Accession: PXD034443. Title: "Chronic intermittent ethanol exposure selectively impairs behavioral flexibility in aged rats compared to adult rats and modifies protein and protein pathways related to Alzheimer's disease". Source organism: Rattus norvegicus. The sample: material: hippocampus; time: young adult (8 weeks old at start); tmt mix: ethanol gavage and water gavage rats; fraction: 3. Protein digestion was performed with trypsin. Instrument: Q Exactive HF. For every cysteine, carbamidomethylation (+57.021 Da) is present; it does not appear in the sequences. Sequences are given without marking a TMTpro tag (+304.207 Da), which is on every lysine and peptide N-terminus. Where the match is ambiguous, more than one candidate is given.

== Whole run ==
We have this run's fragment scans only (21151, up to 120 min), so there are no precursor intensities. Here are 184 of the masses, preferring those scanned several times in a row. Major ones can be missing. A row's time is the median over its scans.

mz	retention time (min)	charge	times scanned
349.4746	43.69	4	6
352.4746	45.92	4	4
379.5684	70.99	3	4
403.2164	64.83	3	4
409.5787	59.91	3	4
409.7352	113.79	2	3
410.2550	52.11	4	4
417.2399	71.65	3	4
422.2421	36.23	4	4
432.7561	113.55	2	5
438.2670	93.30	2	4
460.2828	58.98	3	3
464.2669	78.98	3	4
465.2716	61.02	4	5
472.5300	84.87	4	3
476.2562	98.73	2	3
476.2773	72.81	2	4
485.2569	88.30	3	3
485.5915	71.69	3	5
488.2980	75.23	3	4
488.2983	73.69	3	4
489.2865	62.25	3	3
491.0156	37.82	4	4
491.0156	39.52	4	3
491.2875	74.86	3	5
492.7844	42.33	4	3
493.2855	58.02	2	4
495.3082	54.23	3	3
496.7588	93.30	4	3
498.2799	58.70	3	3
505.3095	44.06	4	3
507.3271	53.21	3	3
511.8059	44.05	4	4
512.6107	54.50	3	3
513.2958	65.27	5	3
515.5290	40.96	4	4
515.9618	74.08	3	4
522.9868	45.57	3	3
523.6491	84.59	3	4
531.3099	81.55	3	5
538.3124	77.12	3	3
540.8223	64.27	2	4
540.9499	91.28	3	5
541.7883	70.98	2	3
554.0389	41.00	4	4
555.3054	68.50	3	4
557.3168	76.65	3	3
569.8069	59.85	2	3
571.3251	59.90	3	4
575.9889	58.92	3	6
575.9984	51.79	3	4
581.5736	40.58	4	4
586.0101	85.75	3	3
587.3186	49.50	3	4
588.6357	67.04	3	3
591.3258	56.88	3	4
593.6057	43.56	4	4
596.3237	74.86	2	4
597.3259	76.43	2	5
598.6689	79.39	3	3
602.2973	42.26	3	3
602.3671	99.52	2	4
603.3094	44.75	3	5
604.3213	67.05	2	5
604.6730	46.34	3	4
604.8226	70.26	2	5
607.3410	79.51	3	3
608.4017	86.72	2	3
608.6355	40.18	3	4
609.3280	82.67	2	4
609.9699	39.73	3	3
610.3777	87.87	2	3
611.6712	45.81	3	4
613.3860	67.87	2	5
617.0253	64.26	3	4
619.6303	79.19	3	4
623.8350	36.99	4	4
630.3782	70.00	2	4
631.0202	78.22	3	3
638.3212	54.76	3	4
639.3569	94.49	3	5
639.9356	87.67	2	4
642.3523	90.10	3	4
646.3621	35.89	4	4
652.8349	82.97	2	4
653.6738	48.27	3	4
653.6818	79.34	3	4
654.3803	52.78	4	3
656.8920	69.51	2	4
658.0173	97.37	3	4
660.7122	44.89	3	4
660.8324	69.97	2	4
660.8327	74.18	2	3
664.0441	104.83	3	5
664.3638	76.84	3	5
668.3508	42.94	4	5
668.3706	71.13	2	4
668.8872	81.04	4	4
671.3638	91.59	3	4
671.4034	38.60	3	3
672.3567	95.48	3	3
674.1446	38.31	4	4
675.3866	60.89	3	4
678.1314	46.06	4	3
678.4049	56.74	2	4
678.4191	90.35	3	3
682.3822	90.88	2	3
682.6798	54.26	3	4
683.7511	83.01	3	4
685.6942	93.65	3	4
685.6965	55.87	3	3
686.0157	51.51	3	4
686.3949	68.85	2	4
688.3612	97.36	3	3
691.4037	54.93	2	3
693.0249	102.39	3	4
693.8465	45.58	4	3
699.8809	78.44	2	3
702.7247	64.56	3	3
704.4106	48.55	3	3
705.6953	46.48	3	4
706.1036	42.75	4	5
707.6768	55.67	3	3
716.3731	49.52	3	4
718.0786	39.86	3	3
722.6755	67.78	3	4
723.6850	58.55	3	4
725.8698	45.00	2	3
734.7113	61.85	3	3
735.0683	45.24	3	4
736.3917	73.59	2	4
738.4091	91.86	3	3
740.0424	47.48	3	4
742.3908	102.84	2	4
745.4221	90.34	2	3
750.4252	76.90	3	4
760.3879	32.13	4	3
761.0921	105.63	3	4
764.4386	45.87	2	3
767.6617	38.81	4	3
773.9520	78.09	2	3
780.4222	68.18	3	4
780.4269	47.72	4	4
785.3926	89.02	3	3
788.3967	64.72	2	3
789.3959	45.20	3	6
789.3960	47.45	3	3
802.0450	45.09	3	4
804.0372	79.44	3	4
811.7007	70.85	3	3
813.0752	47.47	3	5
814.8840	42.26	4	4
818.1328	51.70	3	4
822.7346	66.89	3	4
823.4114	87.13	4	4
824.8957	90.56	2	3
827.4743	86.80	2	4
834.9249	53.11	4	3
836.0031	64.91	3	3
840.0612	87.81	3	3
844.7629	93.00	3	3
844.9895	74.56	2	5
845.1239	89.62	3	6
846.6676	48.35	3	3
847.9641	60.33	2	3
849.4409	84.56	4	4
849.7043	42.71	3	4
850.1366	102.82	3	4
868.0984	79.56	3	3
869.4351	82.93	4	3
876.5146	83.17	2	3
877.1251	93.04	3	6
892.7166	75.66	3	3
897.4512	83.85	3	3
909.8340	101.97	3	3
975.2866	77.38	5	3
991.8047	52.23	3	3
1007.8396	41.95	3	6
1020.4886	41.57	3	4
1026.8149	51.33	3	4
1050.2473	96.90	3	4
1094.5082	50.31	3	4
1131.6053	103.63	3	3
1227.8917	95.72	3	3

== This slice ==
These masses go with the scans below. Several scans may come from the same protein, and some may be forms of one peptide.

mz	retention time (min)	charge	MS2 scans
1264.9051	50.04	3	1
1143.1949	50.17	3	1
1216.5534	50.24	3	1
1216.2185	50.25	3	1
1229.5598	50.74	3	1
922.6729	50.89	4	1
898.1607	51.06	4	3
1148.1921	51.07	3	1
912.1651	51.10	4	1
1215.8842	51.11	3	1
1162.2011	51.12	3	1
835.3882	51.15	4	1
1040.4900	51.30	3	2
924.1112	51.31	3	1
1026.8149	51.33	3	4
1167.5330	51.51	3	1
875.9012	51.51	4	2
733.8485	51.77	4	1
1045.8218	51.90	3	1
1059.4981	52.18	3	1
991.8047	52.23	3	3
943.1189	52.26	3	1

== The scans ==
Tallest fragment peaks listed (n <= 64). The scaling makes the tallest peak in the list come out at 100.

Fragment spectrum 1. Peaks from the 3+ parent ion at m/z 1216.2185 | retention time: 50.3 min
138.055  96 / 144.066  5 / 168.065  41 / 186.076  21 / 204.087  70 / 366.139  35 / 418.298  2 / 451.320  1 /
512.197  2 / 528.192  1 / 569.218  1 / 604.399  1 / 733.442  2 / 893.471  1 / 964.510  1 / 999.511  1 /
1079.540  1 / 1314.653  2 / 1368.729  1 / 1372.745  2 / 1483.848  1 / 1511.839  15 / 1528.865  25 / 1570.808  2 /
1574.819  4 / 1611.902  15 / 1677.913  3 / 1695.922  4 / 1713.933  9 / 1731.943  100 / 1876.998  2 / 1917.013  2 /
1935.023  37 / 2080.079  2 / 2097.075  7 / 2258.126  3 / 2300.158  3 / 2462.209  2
Annotation:
451.320  y1 +K
418.298  b1 +L
604.399  b3 +SV
733.442  b4 +E
893.471  b5 +C
964.510  b6 +A
138.055  HexNAc fragment oxonium
144.066  HexNAc fragment oxonium
168.065  HexNAc-2H2O oxonium
186.076  HexNAc-H2O oxonium
204.087  HexNAc oxonium
366.139  HexHexNAc oxonium
512.197  HexHexNAcFuc oxonium
528.192  Hex2HexNAc oxonium
1528.865  Y0
1731.943  Y1
1935.023  Y2
2097.075  Y3
Candidate: LSVECANK carrying about 2118 Da of N-glycan of unsettled composition
Match confidence: probable, 90%
Next best: none

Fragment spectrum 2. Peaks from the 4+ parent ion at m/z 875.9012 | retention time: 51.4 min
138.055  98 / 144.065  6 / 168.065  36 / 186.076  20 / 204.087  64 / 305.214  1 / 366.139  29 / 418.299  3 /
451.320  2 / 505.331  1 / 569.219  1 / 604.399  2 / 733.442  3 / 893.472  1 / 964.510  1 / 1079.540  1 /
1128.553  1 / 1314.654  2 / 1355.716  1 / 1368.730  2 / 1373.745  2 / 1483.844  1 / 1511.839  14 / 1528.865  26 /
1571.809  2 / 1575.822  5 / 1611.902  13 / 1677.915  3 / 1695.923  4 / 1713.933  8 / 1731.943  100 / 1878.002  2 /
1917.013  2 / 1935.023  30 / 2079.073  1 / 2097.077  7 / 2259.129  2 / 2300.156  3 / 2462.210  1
Annotation:
451.320  y1 +K
418.299  b1 +L
505.331  b2 +S
604.399  b3 +V
733.442  b4 +E
893.472  b5 +C
964.510  b6 +A
138.055  HexNAc fragment oxonium
144.065  HexNAc fragment oxonium
168.065  HexNAc-2H2O oxonium
186.076  HexNAc-H2O oxonium
204.087  HexNAc oxonium
366.139  HexHexNAc oxonium
1528.865  Y0
1731.943  Y1
1878.002  Y1+Fuc
1935.023  Y2
2097.077  Y3
2259.129  Y4
305.214  intact tag
Candidate: LSVECAN[Glycan:HexNAc5Hex5Fuc1]K
Match confidence: probable, 90%
Next best: none

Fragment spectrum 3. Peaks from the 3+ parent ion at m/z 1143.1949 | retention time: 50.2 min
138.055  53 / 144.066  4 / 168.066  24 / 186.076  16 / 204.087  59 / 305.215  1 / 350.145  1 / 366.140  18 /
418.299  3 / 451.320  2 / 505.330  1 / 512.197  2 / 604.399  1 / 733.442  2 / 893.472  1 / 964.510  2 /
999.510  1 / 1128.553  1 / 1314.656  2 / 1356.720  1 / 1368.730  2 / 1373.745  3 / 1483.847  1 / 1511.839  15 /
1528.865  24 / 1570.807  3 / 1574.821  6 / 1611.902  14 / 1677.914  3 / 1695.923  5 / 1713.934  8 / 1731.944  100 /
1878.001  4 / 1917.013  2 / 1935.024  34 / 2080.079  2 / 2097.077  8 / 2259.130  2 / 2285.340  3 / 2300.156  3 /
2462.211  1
Annotation:
451.320  y1 +K
418.299  b1 +L
505.330  b2 +S
604.399  b3 +V
733.442  b4 +E
893.472  b5 +C
964.510  b6 +A
138.055  HexNAc fragment oxonium
144.066  HexNAc fragment oxonium
168.066  HexNAc-2H2O oxonium
186.076  HexNAc-H2O oxonium
204.087  HexNAc oxonium
366.140  HexHexNAc oxonium
512.197  HexHexNAcFuc oxonium
1528.865  Y0
1731.944  Y1
1878.001  Y1+Fuc
1935.024  Y2
2097.077  Y3
2259.130  Y4
305.215  intact tag
Candidate: LSVECANK carrying about 1899 Da of N-glycan of unsettled composition
Match confidence: probable, 90%
Next best: none

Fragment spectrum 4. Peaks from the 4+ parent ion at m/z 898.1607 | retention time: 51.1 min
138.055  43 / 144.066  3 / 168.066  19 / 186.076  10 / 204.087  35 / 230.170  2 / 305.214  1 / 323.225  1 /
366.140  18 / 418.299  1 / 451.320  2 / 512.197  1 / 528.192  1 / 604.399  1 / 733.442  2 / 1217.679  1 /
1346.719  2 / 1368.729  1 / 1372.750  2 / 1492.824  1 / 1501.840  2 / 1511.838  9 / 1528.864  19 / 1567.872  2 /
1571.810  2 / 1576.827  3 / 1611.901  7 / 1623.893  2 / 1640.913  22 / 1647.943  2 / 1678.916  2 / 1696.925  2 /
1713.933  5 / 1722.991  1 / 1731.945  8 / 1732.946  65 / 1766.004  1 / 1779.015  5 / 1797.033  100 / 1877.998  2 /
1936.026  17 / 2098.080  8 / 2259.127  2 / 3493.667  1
Annotation:
451.320  y1 +K
418.299  b1 +L
604.399  b3 +SV
733.442  b4 +E
138.055  HexNAc fragment oxonium
144.066  HexNAc fragment oxonium
168.066  HexNAc-2H2O oxonium
186.076  HexNAc-H2O oxonium
204.087  HexNAc oxonium
366.140  HexHexNAc oxonium
512.197  HexHexNAcFuc oxonium
528.192  Hex2HexNAc oxonium
1528.864  Y0
1731.945  Y1
1877.998  Y1+Fuc
2259.127  Y4
305.214  intact tag
Candidate: LSVECANK carrying about 2061 Da of N-glycan of unsettled composition
Match confidence: probable, 90%
Next best: none

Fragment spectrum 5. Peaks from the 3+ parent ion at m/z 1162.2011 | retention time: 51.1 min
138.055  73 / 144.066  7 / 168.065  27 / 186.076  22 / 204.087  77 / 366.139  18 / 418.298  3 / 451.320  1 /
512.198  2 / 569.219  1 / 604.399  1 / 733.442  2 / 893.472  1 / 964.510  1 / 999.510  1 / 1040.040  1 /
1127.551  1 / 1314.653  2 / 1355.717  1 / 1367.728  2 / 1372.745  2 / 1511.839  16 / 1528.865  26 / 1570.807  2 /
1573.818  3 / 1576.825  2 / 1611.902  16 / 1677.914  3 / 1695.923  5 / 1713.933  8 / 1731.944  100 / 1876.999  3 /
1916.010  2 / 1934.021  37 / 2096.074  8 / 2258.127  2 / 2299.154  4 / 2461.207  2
Annotation:
451.320  y1 +K
418.298  b1 +L
604.399  b3 +SV
733.442  b4 +E
893.472  b5 +C
964.510  b6 +A
138.055  HexNAc fragment oxonium
144.066  HexNAc fragment oxonium
168.065  HexNAc-2H2O oxonium
186.076  HexNAc-H2O oxonium
204.087  HexNAc oxonium
366.139  HexHexNAc oxonium
512.198  HexHexNAcFuc oxonium
1528.865  Y0
1731.944  Y1
Candidate: LSVECANK carrying about 1956 Da of N-glycan of unsettled composition
Match confidence: probable, 90%
Next best: none

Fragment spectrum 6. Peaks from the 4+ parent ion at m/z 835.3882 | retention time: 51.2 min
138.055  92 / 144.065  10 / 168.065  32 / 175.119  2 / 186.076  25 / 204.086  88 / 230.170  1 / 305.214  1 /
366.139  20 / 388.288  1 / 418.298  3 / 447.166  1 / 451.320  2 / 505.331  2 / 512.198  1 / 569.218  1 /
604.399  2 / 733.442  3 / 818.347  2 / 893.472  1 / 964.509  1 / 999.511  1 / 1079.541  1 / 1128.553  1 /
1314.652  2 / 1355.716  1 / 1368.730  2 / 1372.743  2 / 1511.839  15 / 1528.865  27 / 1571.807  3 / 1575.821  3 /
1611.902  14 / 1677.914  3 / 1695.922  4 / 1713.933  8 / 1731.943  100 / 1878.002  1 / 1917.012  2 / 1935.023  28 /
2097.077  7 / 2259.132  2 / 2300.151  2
Annotation:
451.320  y1 +K
418.298  b1 +L
505.331  b2 +S
604.399  b3 +V
733.442  b4 +E
893.472  b5 +C
964.509  b6 +A
138.055  HexNAc fragment oxonium
144.065  HexNAc fragment oxonium
168.065  HexNAc-2H2O oxonium
186.076  HexNAc-H2O oxonium
204.086  HexNAc oxonium
366.139  HexHexNAc oxonium
512.198  HexHexNAcFuc oxonium
1528.865  Y0
1731.943  Y1
1878.002  Y1+Fuc
1935.023  Y2
2097.077  Y3
2259.132  Y4
305.214  intact tag
Candidate: LSVECAN[Glycan:HexNAc5Hex4Fuc1]K
Match confidence: probable, 90%
Next best: none

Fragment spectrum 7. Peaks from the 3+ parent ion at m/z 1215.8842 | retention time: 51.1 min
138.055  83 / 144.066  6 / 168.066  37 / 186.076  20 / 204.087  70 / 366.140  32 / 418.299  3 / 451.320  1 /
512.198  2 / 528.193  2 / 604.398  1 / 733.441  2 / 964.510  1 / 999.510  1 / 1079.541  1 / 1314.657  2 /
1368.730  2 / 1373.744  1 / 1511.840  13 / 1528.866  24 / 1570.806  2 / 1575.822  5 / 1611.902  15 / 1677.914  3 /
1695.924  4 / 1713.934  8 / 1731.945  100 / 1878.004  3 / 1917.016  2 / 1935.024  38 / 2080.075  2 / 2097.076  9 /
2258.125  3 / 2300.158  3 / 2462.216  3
Annotation:
451.320  y1 +K
418.299  b1 +L
604.398  b3 +SV
733.441  b4 +E
964.510  b6 +CA
138.055  HexNAc fragment oxonium
144.066  HexNAc fragment oxonium
168.066  HexNAc-2H2O oxonium
186.076  HexNAc-H2O oxonium
204.087  HexNAc oxonium
366.140  HexHexNAc oxonium
528.193  Hex2HexNAc oxonium
1528.866  Y0
1731.945  Y1
1935.024  Y2
2097.076  Y3
Candidate: LSVECANK plus an N-glycan near 2117 Da; its composition is open
Match confidence: probable, 90%
Next best: none

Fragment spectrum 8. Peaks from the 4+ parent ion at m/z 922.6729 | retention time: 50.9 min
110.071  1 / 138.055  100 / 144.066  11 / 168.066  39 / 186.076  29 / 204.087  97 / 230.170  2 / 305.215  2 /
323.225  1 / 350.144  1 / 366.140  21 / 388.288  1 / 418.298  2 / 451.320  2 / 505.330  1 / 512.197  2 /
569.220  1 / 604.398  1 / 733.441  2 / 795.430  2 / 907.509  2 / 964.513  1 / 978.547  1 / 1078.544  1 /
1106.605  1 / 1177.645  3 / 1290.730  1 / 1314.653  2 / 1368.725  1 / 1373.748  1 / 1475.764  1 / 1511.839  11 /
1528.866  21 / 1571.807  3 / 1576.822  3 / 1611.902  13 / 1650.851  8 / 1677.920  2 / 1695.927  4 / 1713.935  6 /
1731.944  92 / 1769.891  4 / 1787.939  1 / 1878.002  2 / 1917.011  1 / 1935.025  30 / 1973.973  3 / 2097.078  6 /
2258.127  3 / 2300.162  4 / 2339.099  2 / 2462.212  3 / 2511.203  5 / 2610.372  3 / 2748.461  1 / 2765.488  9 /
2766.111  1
Annotation:
451.320  y1 +K
418.298  b1 +L
505.330  b2 +S
604.398  b3 +V
733.441  b4 +E
964.513  b6 +CA
1078.544  b7 +N
138.055  HexNAc fragment oxonium
144.066  HexNAc fragment oxonium
168.066  HexNAc-2H2O oxonium
186.076  HexNAc-H2O oxonium
204.087  HexNAc oxonium
366.140  HexHexNAc oxonium
512.197  HexHexNAcFuc oxonium
1528.866  Y0
1731.944  Y1
1878.002  Y1+Fuc
1935.025  Y2
2097.078  Y3
305.215  intact tag
Candidate: LSVECANK plus an N-glycan near 2159 Da; its composition is open
Match confidence: probable, 90%
Next best: none

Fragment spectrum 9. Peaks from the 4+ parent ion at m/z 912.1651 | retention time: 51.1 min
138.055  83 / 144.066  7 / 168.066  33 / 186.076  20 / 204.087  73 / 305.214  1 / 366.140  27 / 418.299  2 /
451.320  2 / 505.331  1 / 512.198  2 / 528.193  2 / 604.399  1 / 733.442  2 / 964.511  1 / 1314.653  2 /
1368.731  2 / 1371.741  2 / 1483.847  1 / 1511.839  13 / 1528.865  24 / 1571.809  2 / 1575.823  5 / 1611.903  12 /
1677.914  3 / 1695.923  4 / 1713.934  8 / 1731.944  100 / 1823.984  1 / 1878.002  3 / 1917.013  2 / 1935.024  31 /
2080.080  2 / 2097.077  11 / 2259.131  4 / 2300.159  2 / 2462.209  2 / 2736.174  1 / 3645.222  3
Annotation:
451.320  y1 +K
418.299  b1 +L
505.331  b2 +S
604.399  b3 +V
733.442  b4 +E
964.511  b6 +CA
138.055  HexNAc fragment oxonium
144.066  HexNAc fragment oxonium
168.066  HexNAc-2H2O oxonium
186.076  HexNAc-H2O oxonium
204.087  HexNAc oxonium
366.140  HexHexNAc oxonium
528.193  Hex2HexNAc oxonium
1528.865  Y0
1731.944  Y1
1935.024  Y2
2097.077  Y3
2259.131  Y4
305.214  intact tag
Candidate: LSVECANK, glycosylated (about 2117 Da of glycan, composition uncertain)
Match confidence: probable, 90%
Next best: none

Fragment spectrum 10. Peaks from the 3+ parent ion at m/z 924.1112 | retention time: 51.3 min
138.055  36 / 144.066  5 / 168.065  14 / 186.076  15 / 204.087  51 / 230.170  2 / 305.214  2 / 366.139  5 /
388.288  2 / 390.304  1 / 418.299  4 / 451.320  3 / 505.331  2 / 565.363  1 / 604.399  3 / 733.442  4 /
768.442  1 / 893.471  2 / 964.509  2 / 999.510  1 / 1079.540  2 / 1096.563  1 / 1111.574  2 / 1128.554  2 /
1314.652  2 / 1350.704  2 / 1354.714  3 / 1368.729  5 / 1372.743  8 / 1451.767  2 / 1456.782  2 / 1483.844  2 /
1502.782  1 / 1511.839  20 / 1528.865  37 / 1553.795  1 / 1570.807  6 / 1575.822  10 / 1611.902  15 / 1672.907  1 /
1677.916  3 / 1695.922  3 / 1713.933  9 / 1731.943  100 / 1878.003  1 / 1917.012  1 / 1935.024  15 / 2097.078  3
Annotation:
451.320  y1 +K
565.363  y2 +N
1111.574  y7
418.299  b1 +L
505.331  b2 +S
604.399  b3 +V
733.442  b4 +E
893.471  b5 +C
964.509  b6 +A
390.304  a1
138.055  HexNAc fragment oxonium
144.066  HexNAc fragment oxonium
168.065  HexNAc-2H2O oxonium
186.076  HexNAc-H2O oxonium
204.087  HexNAc oxonium
366.139  HexHexNAc oxonium
1528.865  Y0
1731.943  Y1
1878.003  Y1+Fuc
1935.024  Y2
2097.078  Y3
305.214  intact tag
Candidate: LSVECAN[Glycan:HexNAc3Hex3Fuc1]K
Match confidence: probable, 90%
Next best: none

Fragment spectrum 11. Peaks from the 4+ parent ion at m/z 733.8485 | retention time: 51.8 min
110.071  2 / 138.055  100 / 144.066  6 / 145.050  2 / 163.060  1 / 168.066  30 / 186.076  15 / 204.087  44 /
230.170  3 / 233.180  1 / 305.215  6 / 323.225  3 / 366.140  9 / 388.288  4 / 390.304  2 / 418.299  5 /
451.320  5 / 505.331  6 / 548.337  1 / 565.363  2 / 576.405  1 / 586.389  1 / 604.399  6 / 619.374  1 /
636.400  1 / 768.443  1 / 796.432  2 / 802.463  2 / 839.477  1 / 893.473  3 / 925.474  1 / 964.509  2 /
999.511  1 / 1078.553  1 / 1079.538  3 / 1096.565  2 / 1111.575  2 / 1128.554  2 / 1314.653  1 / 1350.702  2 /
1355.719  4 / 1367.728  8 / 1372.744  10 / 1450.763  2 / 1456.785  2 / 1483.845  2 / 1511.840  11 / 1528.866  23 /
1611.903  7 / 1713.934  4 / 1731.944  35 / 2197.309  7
Annotation:
451.320  y1 +K
565.363  y2 +N
636.400  y3 +A
796.432  y4 +C
925.474  y5 +E
1111.575  y7 +SV
418.299  b1 +L
505.331  b2 +S
604.399  b3 +V
893.473  b5 +EC
964.509  b6 +A
1078.553  b7 +N
548.337  y2-NH3
619.374  y3-NH3
586.389  b3-H2O
390.304  a1
576.405  a3
138.055  HexNAc fragment oxonium
144.066  HexNAc fragment oxonium
168.066  HexNAc-2H2O oxonium
186.076  HexNAc-H2O oxonium
204.087  HexNAc oxonium
366.140  HexHexNAc oxonium
1528.866  Y0
1731.944  Y1
305.215  intact tag
Candidate: LSVECANK with an N-glycan of about 1404 Da, composition not settled
Match confidence: probable, 90%
Next best: none

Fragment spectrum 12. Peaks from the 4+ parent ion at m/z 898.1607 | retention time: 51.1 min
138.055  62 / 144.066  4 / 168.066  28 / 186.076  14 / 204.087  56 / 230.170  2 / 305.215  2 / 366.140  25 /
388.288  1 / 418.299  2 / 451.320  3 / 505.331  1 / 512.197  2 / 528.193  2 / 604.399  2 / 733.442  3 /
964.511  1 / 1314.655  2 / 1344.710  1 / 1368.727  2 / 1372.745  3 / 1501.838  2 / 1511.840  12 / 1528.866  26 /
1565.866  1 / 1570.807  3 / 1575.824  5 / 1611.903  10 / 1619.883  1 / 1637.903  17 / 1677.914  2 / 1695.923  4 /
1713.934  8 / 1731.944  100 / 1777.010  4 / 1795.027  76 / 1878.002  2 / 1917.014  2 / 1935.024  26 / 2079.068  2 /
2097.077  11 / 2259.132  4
Annotation:
451.320  y1 +K
418.299  b1 +L
505.331  b2 +S
604.399  b3 +V
733.442  b4 +E
964.511  b6 +CA
138.055  HexNAc fragment oxonium
144.066  HexNAc fragment oxonium
168.066  HexNAc-2H2O oxonium
186.076  HexNAc-H2O oxonium
204.087  HexNAc oxonium
366.140  HexHexNAc oxonium
512.197  HexHexNAcFuc oxonium
528.193  Hex2HexNAc oxonium
1528.866  Y0
1731.944  Y1
1878.002  Y1+Fuc
1935.024  Y2
2097.077  Y3
2259.132  Y4
305.215  intact tag
Candidate: LSVECANK carrying about 2061 Da of N-glycan of unsettled composition
Match confidence: probable, 90%
Next best: none

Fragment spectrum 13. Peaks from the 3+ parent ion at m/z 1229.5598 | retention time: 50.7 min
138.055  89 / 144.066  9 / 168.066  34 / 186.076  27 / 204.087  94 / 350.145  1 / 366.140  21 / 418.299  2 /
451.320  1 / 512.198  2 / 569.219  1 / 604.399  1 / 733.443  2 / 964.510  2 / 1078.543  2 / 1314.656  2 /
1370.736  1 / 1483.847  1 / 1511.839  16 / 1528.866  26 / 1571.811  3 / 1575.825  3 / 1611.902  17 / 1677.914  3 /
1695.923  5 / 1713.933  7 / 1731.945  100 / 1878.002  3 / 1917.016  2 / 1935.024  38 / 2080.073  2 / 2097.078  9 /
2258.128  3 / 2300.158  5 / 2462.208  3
Annotation:
451.320  y1 +K
418.299  b1 +L
604.399  b3 +SV
733.443  b4 +E
964.510  b6 +CA
1078.543  b7 +N
138.055  HexNAc fragment oxonium
144.066  HexNAc fragment oxonium
168.066  HexNAc-2H2O oxonium
186.076  HexNAc-H2O oxonium
204.087  HexNAc oxonium
366.140  HexHexNAc oxonium
1528.866  Y0
1731.945  Y1
1935.024  Y2
2097.078  Y3
Candidate: LSVECANK carrying about 2158 Da of N-glycan of unsettled composition
Match confidence: probable, 90%
Next best: none

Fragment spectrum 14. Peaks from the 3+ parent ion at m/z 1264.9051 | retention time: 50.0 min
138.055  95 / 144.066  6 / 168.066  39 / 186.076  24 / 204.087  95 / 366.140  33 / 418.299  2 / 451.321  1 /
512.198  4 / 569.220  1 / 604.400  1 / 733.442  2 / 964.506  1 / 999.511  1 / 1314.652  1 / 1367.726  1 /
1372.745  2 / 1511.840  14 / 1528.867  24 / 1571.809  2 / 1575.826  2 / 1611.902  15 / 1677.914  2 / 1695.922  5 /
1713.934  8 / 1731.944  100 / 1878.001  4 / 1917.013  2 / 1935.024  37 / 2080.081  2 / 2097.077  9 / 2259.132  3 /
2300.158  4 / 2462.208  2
Annotation:
451.321  y1 +K
418.299  b1 +L
604.400  b3 +SV
733.442  b4 +E
964.506  b6 +CA
138.055  HexNAc fragment oxonium
144.066  HexNAc fragment oxonium
168.066  HexNAc-2H2O oxonium
186.076  HexNAc-H2O oxonium
204.087  HexNAc oxonium
366.140  HexHexNAc oxonium
512.198  HexHexNAcFuc oxonium
1528.867  Y0
1731.944  Y1
1878.001  Y1+Fuc
1935.024  Y2
2097.077  Y3
2259.132  Y4
Candidate: LSVECANK with an N-glycan of about 2264 Da, composition not settled
Match confidence: probable, 90%
Next best: none

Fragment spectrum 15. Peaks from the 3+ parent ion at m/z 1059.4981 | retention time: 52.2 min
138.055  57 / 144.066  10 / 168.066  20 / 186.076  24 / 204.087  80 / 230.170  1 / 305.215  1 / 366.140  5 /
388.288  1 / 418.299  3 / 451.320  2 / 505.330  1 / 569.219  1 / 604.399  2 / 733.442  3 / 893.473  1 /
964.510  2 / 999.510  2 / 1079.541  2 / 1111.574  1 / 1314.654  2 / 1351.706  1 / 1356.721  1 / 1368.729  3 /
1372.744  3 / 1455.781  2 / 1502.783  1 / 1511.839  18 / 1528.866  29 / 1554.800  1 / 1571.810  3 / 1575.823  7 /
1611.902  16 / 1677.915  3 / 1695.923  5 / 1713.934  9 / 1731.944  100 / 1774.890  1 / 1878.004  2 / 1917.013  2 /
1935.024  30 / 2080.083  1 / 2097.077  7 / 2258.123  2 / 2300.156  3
Annotation:
451.320  y1 +K
1111.574  y7
418.299  b1 +L
505.330  b2 +S
604.399  b3 +V
733.442  b4 +E
893.473  b5 +C
964.510  b6 +A
138.055  HexNAc fragment oxonium
144.066  HexNAc fragment oxonium
168.066  HexNAc-2H2O oxonium
186.076  HexNAc-H2O oxonium
204.087  HexNAc oxonium
366.140  HexHexNAc oxonium
1528.866  Y0
1731.944  Y1
1878.004  Y1+Fuc
1935.024  Y2
2097.077  Y3
305.215  intact tag
Candidate: LSVECAN[Glycan:HexNAc5Hex3Fuc1]K
Match confidence: probable, 90%
Next best: none

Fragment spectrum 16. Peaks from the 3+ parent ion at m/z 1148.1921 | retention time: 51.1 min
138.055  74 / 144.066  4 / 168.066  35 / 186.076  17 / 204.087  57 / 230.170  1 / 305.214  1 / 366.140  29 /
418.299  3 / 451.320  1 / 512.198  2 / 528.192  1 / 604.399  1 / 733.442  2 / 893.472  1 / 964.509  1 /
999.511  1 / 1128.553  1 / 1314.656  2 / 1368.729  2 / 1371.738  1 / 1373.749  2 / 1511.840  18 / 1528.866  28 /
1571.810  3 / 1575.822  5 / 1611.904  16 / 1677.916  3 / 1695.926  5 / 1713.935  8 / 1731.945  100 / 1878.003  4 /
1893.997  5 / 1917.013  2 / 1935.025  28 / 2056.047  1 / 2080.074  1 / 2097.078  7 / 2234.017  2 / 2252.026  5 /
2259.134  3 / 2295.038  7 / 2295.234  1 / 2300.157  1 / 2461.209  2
Annotation:
451.320  y1 +K
418.299  b1 +L
604.399  b3 +SV
733.442  b4 +E
893.472  b5 +C
964.509  b6 +A
138.055  HexNAc fragment oxonium
144.066  HexNAc fragment oxonium
168.066  HexNAc-2H2O oxonium
186.076  HexNAc-H2O oxonium
204.087  HexNAc oxonium
366.140  HexHexNAc oxonium
528.192  Hex2HexNAc oxonium
1528.866  Y0
1731.945  Y1
1935.025  Y2
2097.078  Y3
2259.134  Y4
305.214  intact tag
Candidate: LSVECANK carrying about 1914 Da of N-glycan of unsettled composition
Match confidence: probable, 90%
Next best: none

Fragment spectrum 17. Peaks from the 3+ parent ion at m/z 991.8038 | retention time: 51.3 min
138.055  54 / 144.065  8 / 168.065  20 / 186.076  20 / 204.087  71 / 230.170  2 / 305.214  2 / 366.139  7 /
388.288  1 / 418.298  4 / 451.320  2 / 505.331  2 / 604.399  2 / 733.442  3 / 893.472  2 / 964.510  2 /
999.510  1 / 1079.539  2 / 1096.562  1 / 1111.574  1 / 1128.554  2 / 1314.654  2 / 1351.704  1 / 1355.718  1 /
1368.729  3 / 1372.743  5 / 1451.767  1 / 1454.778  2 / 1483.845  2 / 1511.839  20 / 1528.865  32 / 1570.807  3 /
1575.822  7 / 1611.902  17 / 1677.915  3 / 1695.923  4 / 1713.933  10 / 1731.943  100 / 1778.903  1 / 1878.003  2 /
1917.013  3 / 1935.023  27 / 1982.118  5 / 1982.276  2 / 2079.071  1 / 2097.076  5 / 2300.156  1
Annotation:
451.320  y1 +K
1111.574  y7
418.298  b1 +L
505.331  b2 +S
604.399  b3 +V
733.442  b4 +E
893.472  b5 +C
964.510  b6 +A
138.055  HexNAc fragment oxonium
144.065  HexNAc fragment oxonium
168.065  HexNAc-2H2O oxonium
186.076  HexNAc-H2O oxonium
204.087  HexNAc oxonium
366.139  HexHexNAc oxonium
1528.865  Y0
1731.943  Y1
1878.003  Y1+Fuc
1935.023  Y2
2097.076  Y3
305.214  intact tag
Candidate: LSVECAN[Glycan:HexNAc4Hex3Fuc1]K
Match confidence: probable, 90%
Next best: none

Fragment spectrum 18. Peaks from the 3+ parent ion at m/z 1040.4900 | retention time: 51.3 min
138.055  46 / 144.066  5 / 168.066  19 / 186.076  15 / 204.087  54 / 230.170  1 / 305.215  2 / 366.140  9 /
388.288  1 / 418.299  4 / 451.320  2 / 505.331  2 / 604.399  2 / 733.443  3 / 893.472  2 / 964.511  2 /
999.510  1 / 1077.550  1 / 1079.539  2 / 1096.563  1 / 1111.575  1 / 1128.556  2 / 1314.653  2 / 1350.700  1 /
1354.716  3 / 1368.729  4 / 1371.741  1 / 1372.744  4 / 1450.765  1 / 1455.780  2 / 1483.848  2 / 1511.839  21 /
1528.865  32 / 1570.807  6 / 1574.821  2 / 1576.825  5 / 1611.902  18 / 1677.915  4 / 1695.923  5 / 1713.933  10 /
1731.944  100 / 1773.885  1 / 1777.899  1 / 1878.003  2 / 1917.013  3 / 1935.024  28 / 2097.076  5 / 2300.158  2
Annotation:
451.320  y1 +K
1111.575  y7
418.299  b1 +L
505.331  b2 +S
604.399  b3 +V
733.443  b4 +E
893.472  b5 +C
964.511  b6 +A
138.055  HexNAc fragment oxonium
144.066  HexNAc fragment oxonium
168.066  HexNAc-2H2O oxonium
186.076  HexNAc-H2O oxonium
204.087  HexNAc oxonium
366.140  HexHexNAc oxonium
1528.865  Y0
1731.944  Y1
1878.003  Y1+Fuc
1935.024  Y2
2097.076  Y3
305.215  intact tag
Candidate: LSVECANK with an N-glycan of about 1591 Da, composition not settled
Match confidence: probable, 90%
Next best: none

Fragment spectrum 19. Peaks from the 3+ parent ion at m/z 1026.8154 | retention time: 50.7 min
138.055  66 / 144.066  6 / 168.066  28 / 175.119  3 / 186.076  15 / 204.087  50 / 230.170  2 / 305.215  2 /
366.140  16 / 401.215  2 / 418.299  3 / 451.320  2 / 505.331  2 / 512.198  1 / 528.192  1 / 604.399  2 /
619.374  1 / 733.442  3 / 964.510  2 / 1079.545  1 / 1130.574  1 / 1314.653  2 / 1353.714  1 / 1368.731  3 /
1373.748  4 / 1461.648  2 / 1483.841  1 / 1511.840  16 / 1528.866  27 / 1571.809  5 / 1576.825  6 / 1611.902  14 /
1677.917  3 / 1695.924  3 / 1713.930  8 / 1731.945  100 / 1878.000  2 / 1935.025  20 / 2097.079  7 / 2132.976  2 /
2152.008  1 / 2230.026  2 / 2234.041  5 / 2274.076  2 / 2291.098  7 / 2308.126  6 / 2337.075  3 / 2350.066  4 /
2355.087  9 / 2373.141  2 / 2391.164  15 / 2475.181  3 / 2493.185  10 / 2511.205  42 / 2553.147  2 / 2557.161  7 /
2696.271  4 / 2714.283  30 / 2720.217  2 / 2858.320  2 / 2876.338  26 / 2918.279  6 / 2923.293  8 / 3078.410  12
Annotation:
451.320  y1 +K
418.299  b1 +L
505.331  b2 +S
604.399  b3 +V
733.442  b4 +E
964.510  b6 +CA
619.374  y3-NH3
138.055  HexNAc fragment oxonium
144.066  HexNAc fragment oxonium
168.066  HexNAc-2H2O oxonium
186.076  HexNAc-H2O oxonium
204.087  HexNAc oxonium
366.140  HexHexNAc oxonium
512.198  HexHexNAcFuc oxonium
528.192  Hex2HexNAc oxonium
1528.866  Y0
1731.945  Y1
1878.000  Y1+Fuc
1935.025  Y2
2097.079  Y3
305.215  intact tag
Candidate: LSVECANK with an N-glycan of about 1550 Da, composition not settled
Match confidence: probable, 90%
Next best: none

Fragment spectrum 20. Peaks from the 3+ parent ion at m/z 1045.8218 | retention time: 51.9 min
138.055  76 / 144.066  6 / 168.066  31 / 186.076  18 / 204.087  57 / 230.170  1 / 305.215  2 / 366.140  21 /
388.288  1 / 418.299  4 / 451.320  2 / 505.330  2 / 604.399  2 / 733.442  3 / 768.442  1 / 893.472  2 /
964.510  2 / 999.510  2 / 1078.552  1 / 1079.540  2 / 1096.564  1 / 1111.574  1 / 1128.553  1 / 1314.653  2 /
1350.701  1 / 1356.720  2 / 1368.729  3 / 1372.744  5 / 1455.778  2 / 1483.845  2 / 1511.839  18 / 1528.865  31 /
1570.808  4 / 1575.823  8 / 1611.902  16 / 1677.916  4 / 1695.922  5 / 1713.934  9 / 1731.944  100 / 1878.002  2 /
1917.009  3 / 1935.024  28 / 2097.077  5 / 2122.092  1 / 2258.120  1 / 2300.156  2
Annotation:
451.320  y1 +K
1111.574  y7
418.299  b1 +L
505.330  b2 +S
604.399  b3 +V
733.442  b4 +E
893.472  b5 +C
964.510  b6 +A
1078.552  b7 +N
138.055  HexNAc fragment oxonium
144.066  HexNAc fragment oxonium
168.066  HexNAc-2H2O oxonium
186.076  HexNAc-H2O oxonium
204.087  HexNAc oxonium
366.140  HexHexNAc oxonium
1528.865  Y0
1731.944  Y1
1878.002  Y1+Fuc
1935.024  Y2
2097.077  Y3
305.215  intact tag
Candidate: LSVECAN[Glycan:HexNAc4Hex4Fuc1]K
Match confidence: probable, 90%
Next best: none

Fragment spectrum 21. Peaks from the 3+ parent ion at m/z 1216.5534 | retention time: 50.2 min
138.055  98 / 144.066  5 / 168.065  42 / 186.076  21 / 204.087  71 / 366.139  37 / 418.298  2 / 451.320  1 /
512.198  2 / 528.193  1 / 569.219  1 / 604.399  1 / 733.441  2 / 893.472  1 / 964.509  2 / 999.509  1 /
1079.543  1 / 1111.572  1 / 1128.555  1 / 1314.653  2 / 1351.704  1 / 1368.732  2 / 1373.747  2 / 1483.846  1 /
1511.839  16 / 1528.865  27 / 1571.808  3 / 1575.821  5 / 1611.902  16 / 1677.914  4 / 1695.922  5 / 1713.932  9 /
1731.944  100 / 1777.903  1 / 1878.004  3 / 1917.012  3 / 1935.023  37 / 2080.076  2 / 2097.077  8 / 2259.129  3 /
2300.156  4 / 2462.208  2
Annotation:
451.320  y1 +K
1111.572  y7
418.298  b1 +L
604.399  b3 +SV
733.441  b4 +E
893.472  b5 +C
964.509  b6 +A
138.055  HexNAc fragment oxonium
144.066  HexNAc fragment oxonium
168.065  HexNAc-2H2O oxonium
186.076  HexNAc-H2O oxonium
204.087  HexNAc oxonium
366.139  HexHexNAc oxonium
512.198  HexHexNAcFuc oxonium
528.193  Hex2HexNAc oxonium
1528.865  Y0
1731.944  Y1
1878.004  Y1+Fuc
1935.023  Y2
2097.077  Y3
2259.129  Y4
Candidate: LSVECANK with an N-glycan of about 2118 Da, composition not settled, taking the precursor as the M+1 isotope peak
Match confidence: probable, 90%
Next best: none

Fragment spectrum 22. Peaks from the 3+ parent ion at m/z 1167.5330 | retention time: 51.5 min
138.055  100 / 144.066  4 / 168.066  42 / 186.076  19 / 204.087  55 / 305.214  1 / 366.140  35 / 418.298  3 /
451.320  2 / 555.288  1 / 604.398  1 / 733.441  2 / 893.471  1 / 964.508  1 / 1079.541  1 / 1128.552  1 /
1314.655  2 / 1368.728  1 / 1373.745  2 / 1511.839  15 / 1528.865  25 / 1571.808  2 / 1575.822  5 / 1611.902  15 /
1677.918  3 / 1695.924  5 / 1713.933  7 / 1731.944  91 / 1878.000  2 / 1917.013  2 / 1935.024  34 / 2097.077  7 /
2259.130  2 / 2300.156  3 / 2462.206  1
Annotation:
451.320  y1 +K
418.298  b1 +L
604.398  b3 +SV
733.441  b4 +E
893.471  b5 +C
964.508  b6 +A
138.055  HexNAc fragment oxonium
144.066  HexNAc fragment oxonium
168.066  HexNAc-2H2O oxonium
186.076  HexNAc-H2O oxonium
204.087  HexNAc oxonium
366.140  HexHexNAc oxonium
1528.865  Y0
1731.944  Y1
1878.000  Y1+Fuc
1935.024  Y2
2097.077  Y3
2259.130  Y4
305.214  intact tag
Candidate: LSVECAN[Glycan:HexNAc5Hex5Fuc1]K
Match confidence: probable, 90%
Next best: none

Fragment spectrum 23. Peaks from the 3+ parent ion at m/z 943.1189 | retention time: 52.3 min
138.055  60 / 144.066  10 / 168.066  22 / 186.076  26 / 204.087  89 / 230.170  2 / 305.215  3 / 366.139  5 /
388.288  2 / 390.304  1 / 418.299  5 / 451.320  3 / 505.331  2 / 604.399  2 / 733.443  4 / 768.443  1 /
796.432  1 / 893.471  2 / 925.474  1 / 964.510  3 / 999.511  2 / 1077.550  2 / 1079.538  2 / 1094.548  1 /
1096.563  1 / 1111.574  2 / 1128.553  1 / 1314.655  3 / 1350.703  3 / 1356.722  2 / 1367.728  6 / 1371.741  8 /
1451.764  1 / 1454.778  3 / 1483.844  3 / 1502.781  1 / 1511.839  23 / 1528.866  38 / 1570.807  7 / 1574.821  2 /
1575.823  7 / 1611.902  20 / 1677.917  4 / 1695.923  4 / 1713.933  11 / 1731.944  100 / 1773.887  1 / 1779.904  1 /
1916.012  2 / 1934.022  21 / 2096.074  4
Annotation:
451.320  y1 +K
796.432  y4 +CAN
925.474  y5 +E
1111.574  y7 +SV
418.299  b1 +L
505.331  b2 +S
604.399  b3 +V
733.443  b4 +E
893.471  b5 +C
964.510  b6 +A
1094.548  y7-NH3
390.304  a1
138.055  HexNAc fragment oxonium
144.066  HexNAc fragment oxonium
168.066  HexNAc-2H2O oxonium
186.076  HexNAc-H2O oxonium
204.087  HexNAc oxonium
366.139  HexHexNAc oxonium
1528.866  Y0
1731.944  Y1
305.215  intact tag
Candidate: LSVECAN[Glycan:HexNAc4Hex3]K
Match confidence: probable, 90%
Next best: none

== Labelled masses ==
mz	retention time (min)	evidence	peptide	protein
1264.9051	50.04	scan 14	LSVECANK with an N-glycan of about 2264 Da, composition not settled	Syp
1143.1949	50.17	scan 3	LSVECANK carrying about 1899 Da of N-glycan of unsettled composition	Syp
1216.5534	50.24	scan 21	LSVECANK carrying about 2118 Da of N-glycan of unsettled composition, taking the precursor as the M+1 isotope peak	Syp
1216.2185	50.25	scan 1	LSVECANK, glycosylated (about 2118 Da of glycan, composition uncertain)	Syp
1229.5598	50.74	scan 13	LSVECANK carrying about 2158 Da of N-glycan of unsettled composition	Syp
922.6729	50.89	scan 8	LSVECANK carrying about 2159 Da of N-glycan of unsettled composition	Syp
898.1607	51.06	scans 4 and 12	LSVECANK plus an N-glycan near 2061 Da; its composition is open	Syp
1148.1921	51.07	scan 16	LSVECANK plus an N-glycan near 1914 Da; its composition is open	Syp
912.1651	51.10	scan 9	LSVECANK with an N-glycan of about 2117 Da, composition not settled	Syp
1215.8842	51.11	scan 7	LSVECANK, glycosylated (about 2117 Da of glycan, composition uncertain)	Syp
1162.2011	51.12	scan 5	LSVECANK plus an N-glycan near 1956 Da; its composition is open	Syp
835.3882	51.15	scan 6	LSVECAN[Glycan:HexNAc5Hex4Fuc1]K	Syp
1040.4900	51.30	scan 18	LSVECANK with an N-glycan of about 1591 Da, composition not settled	Syp
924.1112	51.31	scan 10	LSVECAN[Glycan:HexNAc3Hex3Fuc1]K	Syp
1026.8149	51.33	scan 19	LSVECANK plus an N-glycan near 1550 Da; its composition is open	Syp
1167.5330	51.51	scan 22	LSVECAN[Glycan:HexNAc5Hex5Fuc1]K	Syp
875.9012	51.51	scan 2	LSVECAN[Glycan:HexNAc5Hex5Fuc1]K	Syp
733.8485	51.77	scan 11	LSVECANK, glycosylated (about 1404 Da of glycan, composition uncertain)	Syp
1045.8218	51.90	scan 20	LSVECAN[Glycan:HexNAc4Hex4Fuc1]K	Syp
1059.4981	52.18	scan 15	LSVECAN[Glycan:HexNAc5Hex3Fuc1]K	Syp
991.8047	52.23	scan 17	LSVECAN[Glycan:HexNAc4Hex3Fuc1]K	Syp
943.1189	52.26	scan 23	LSVECAN[Glycan:HexNAc4Hex3]K	Syp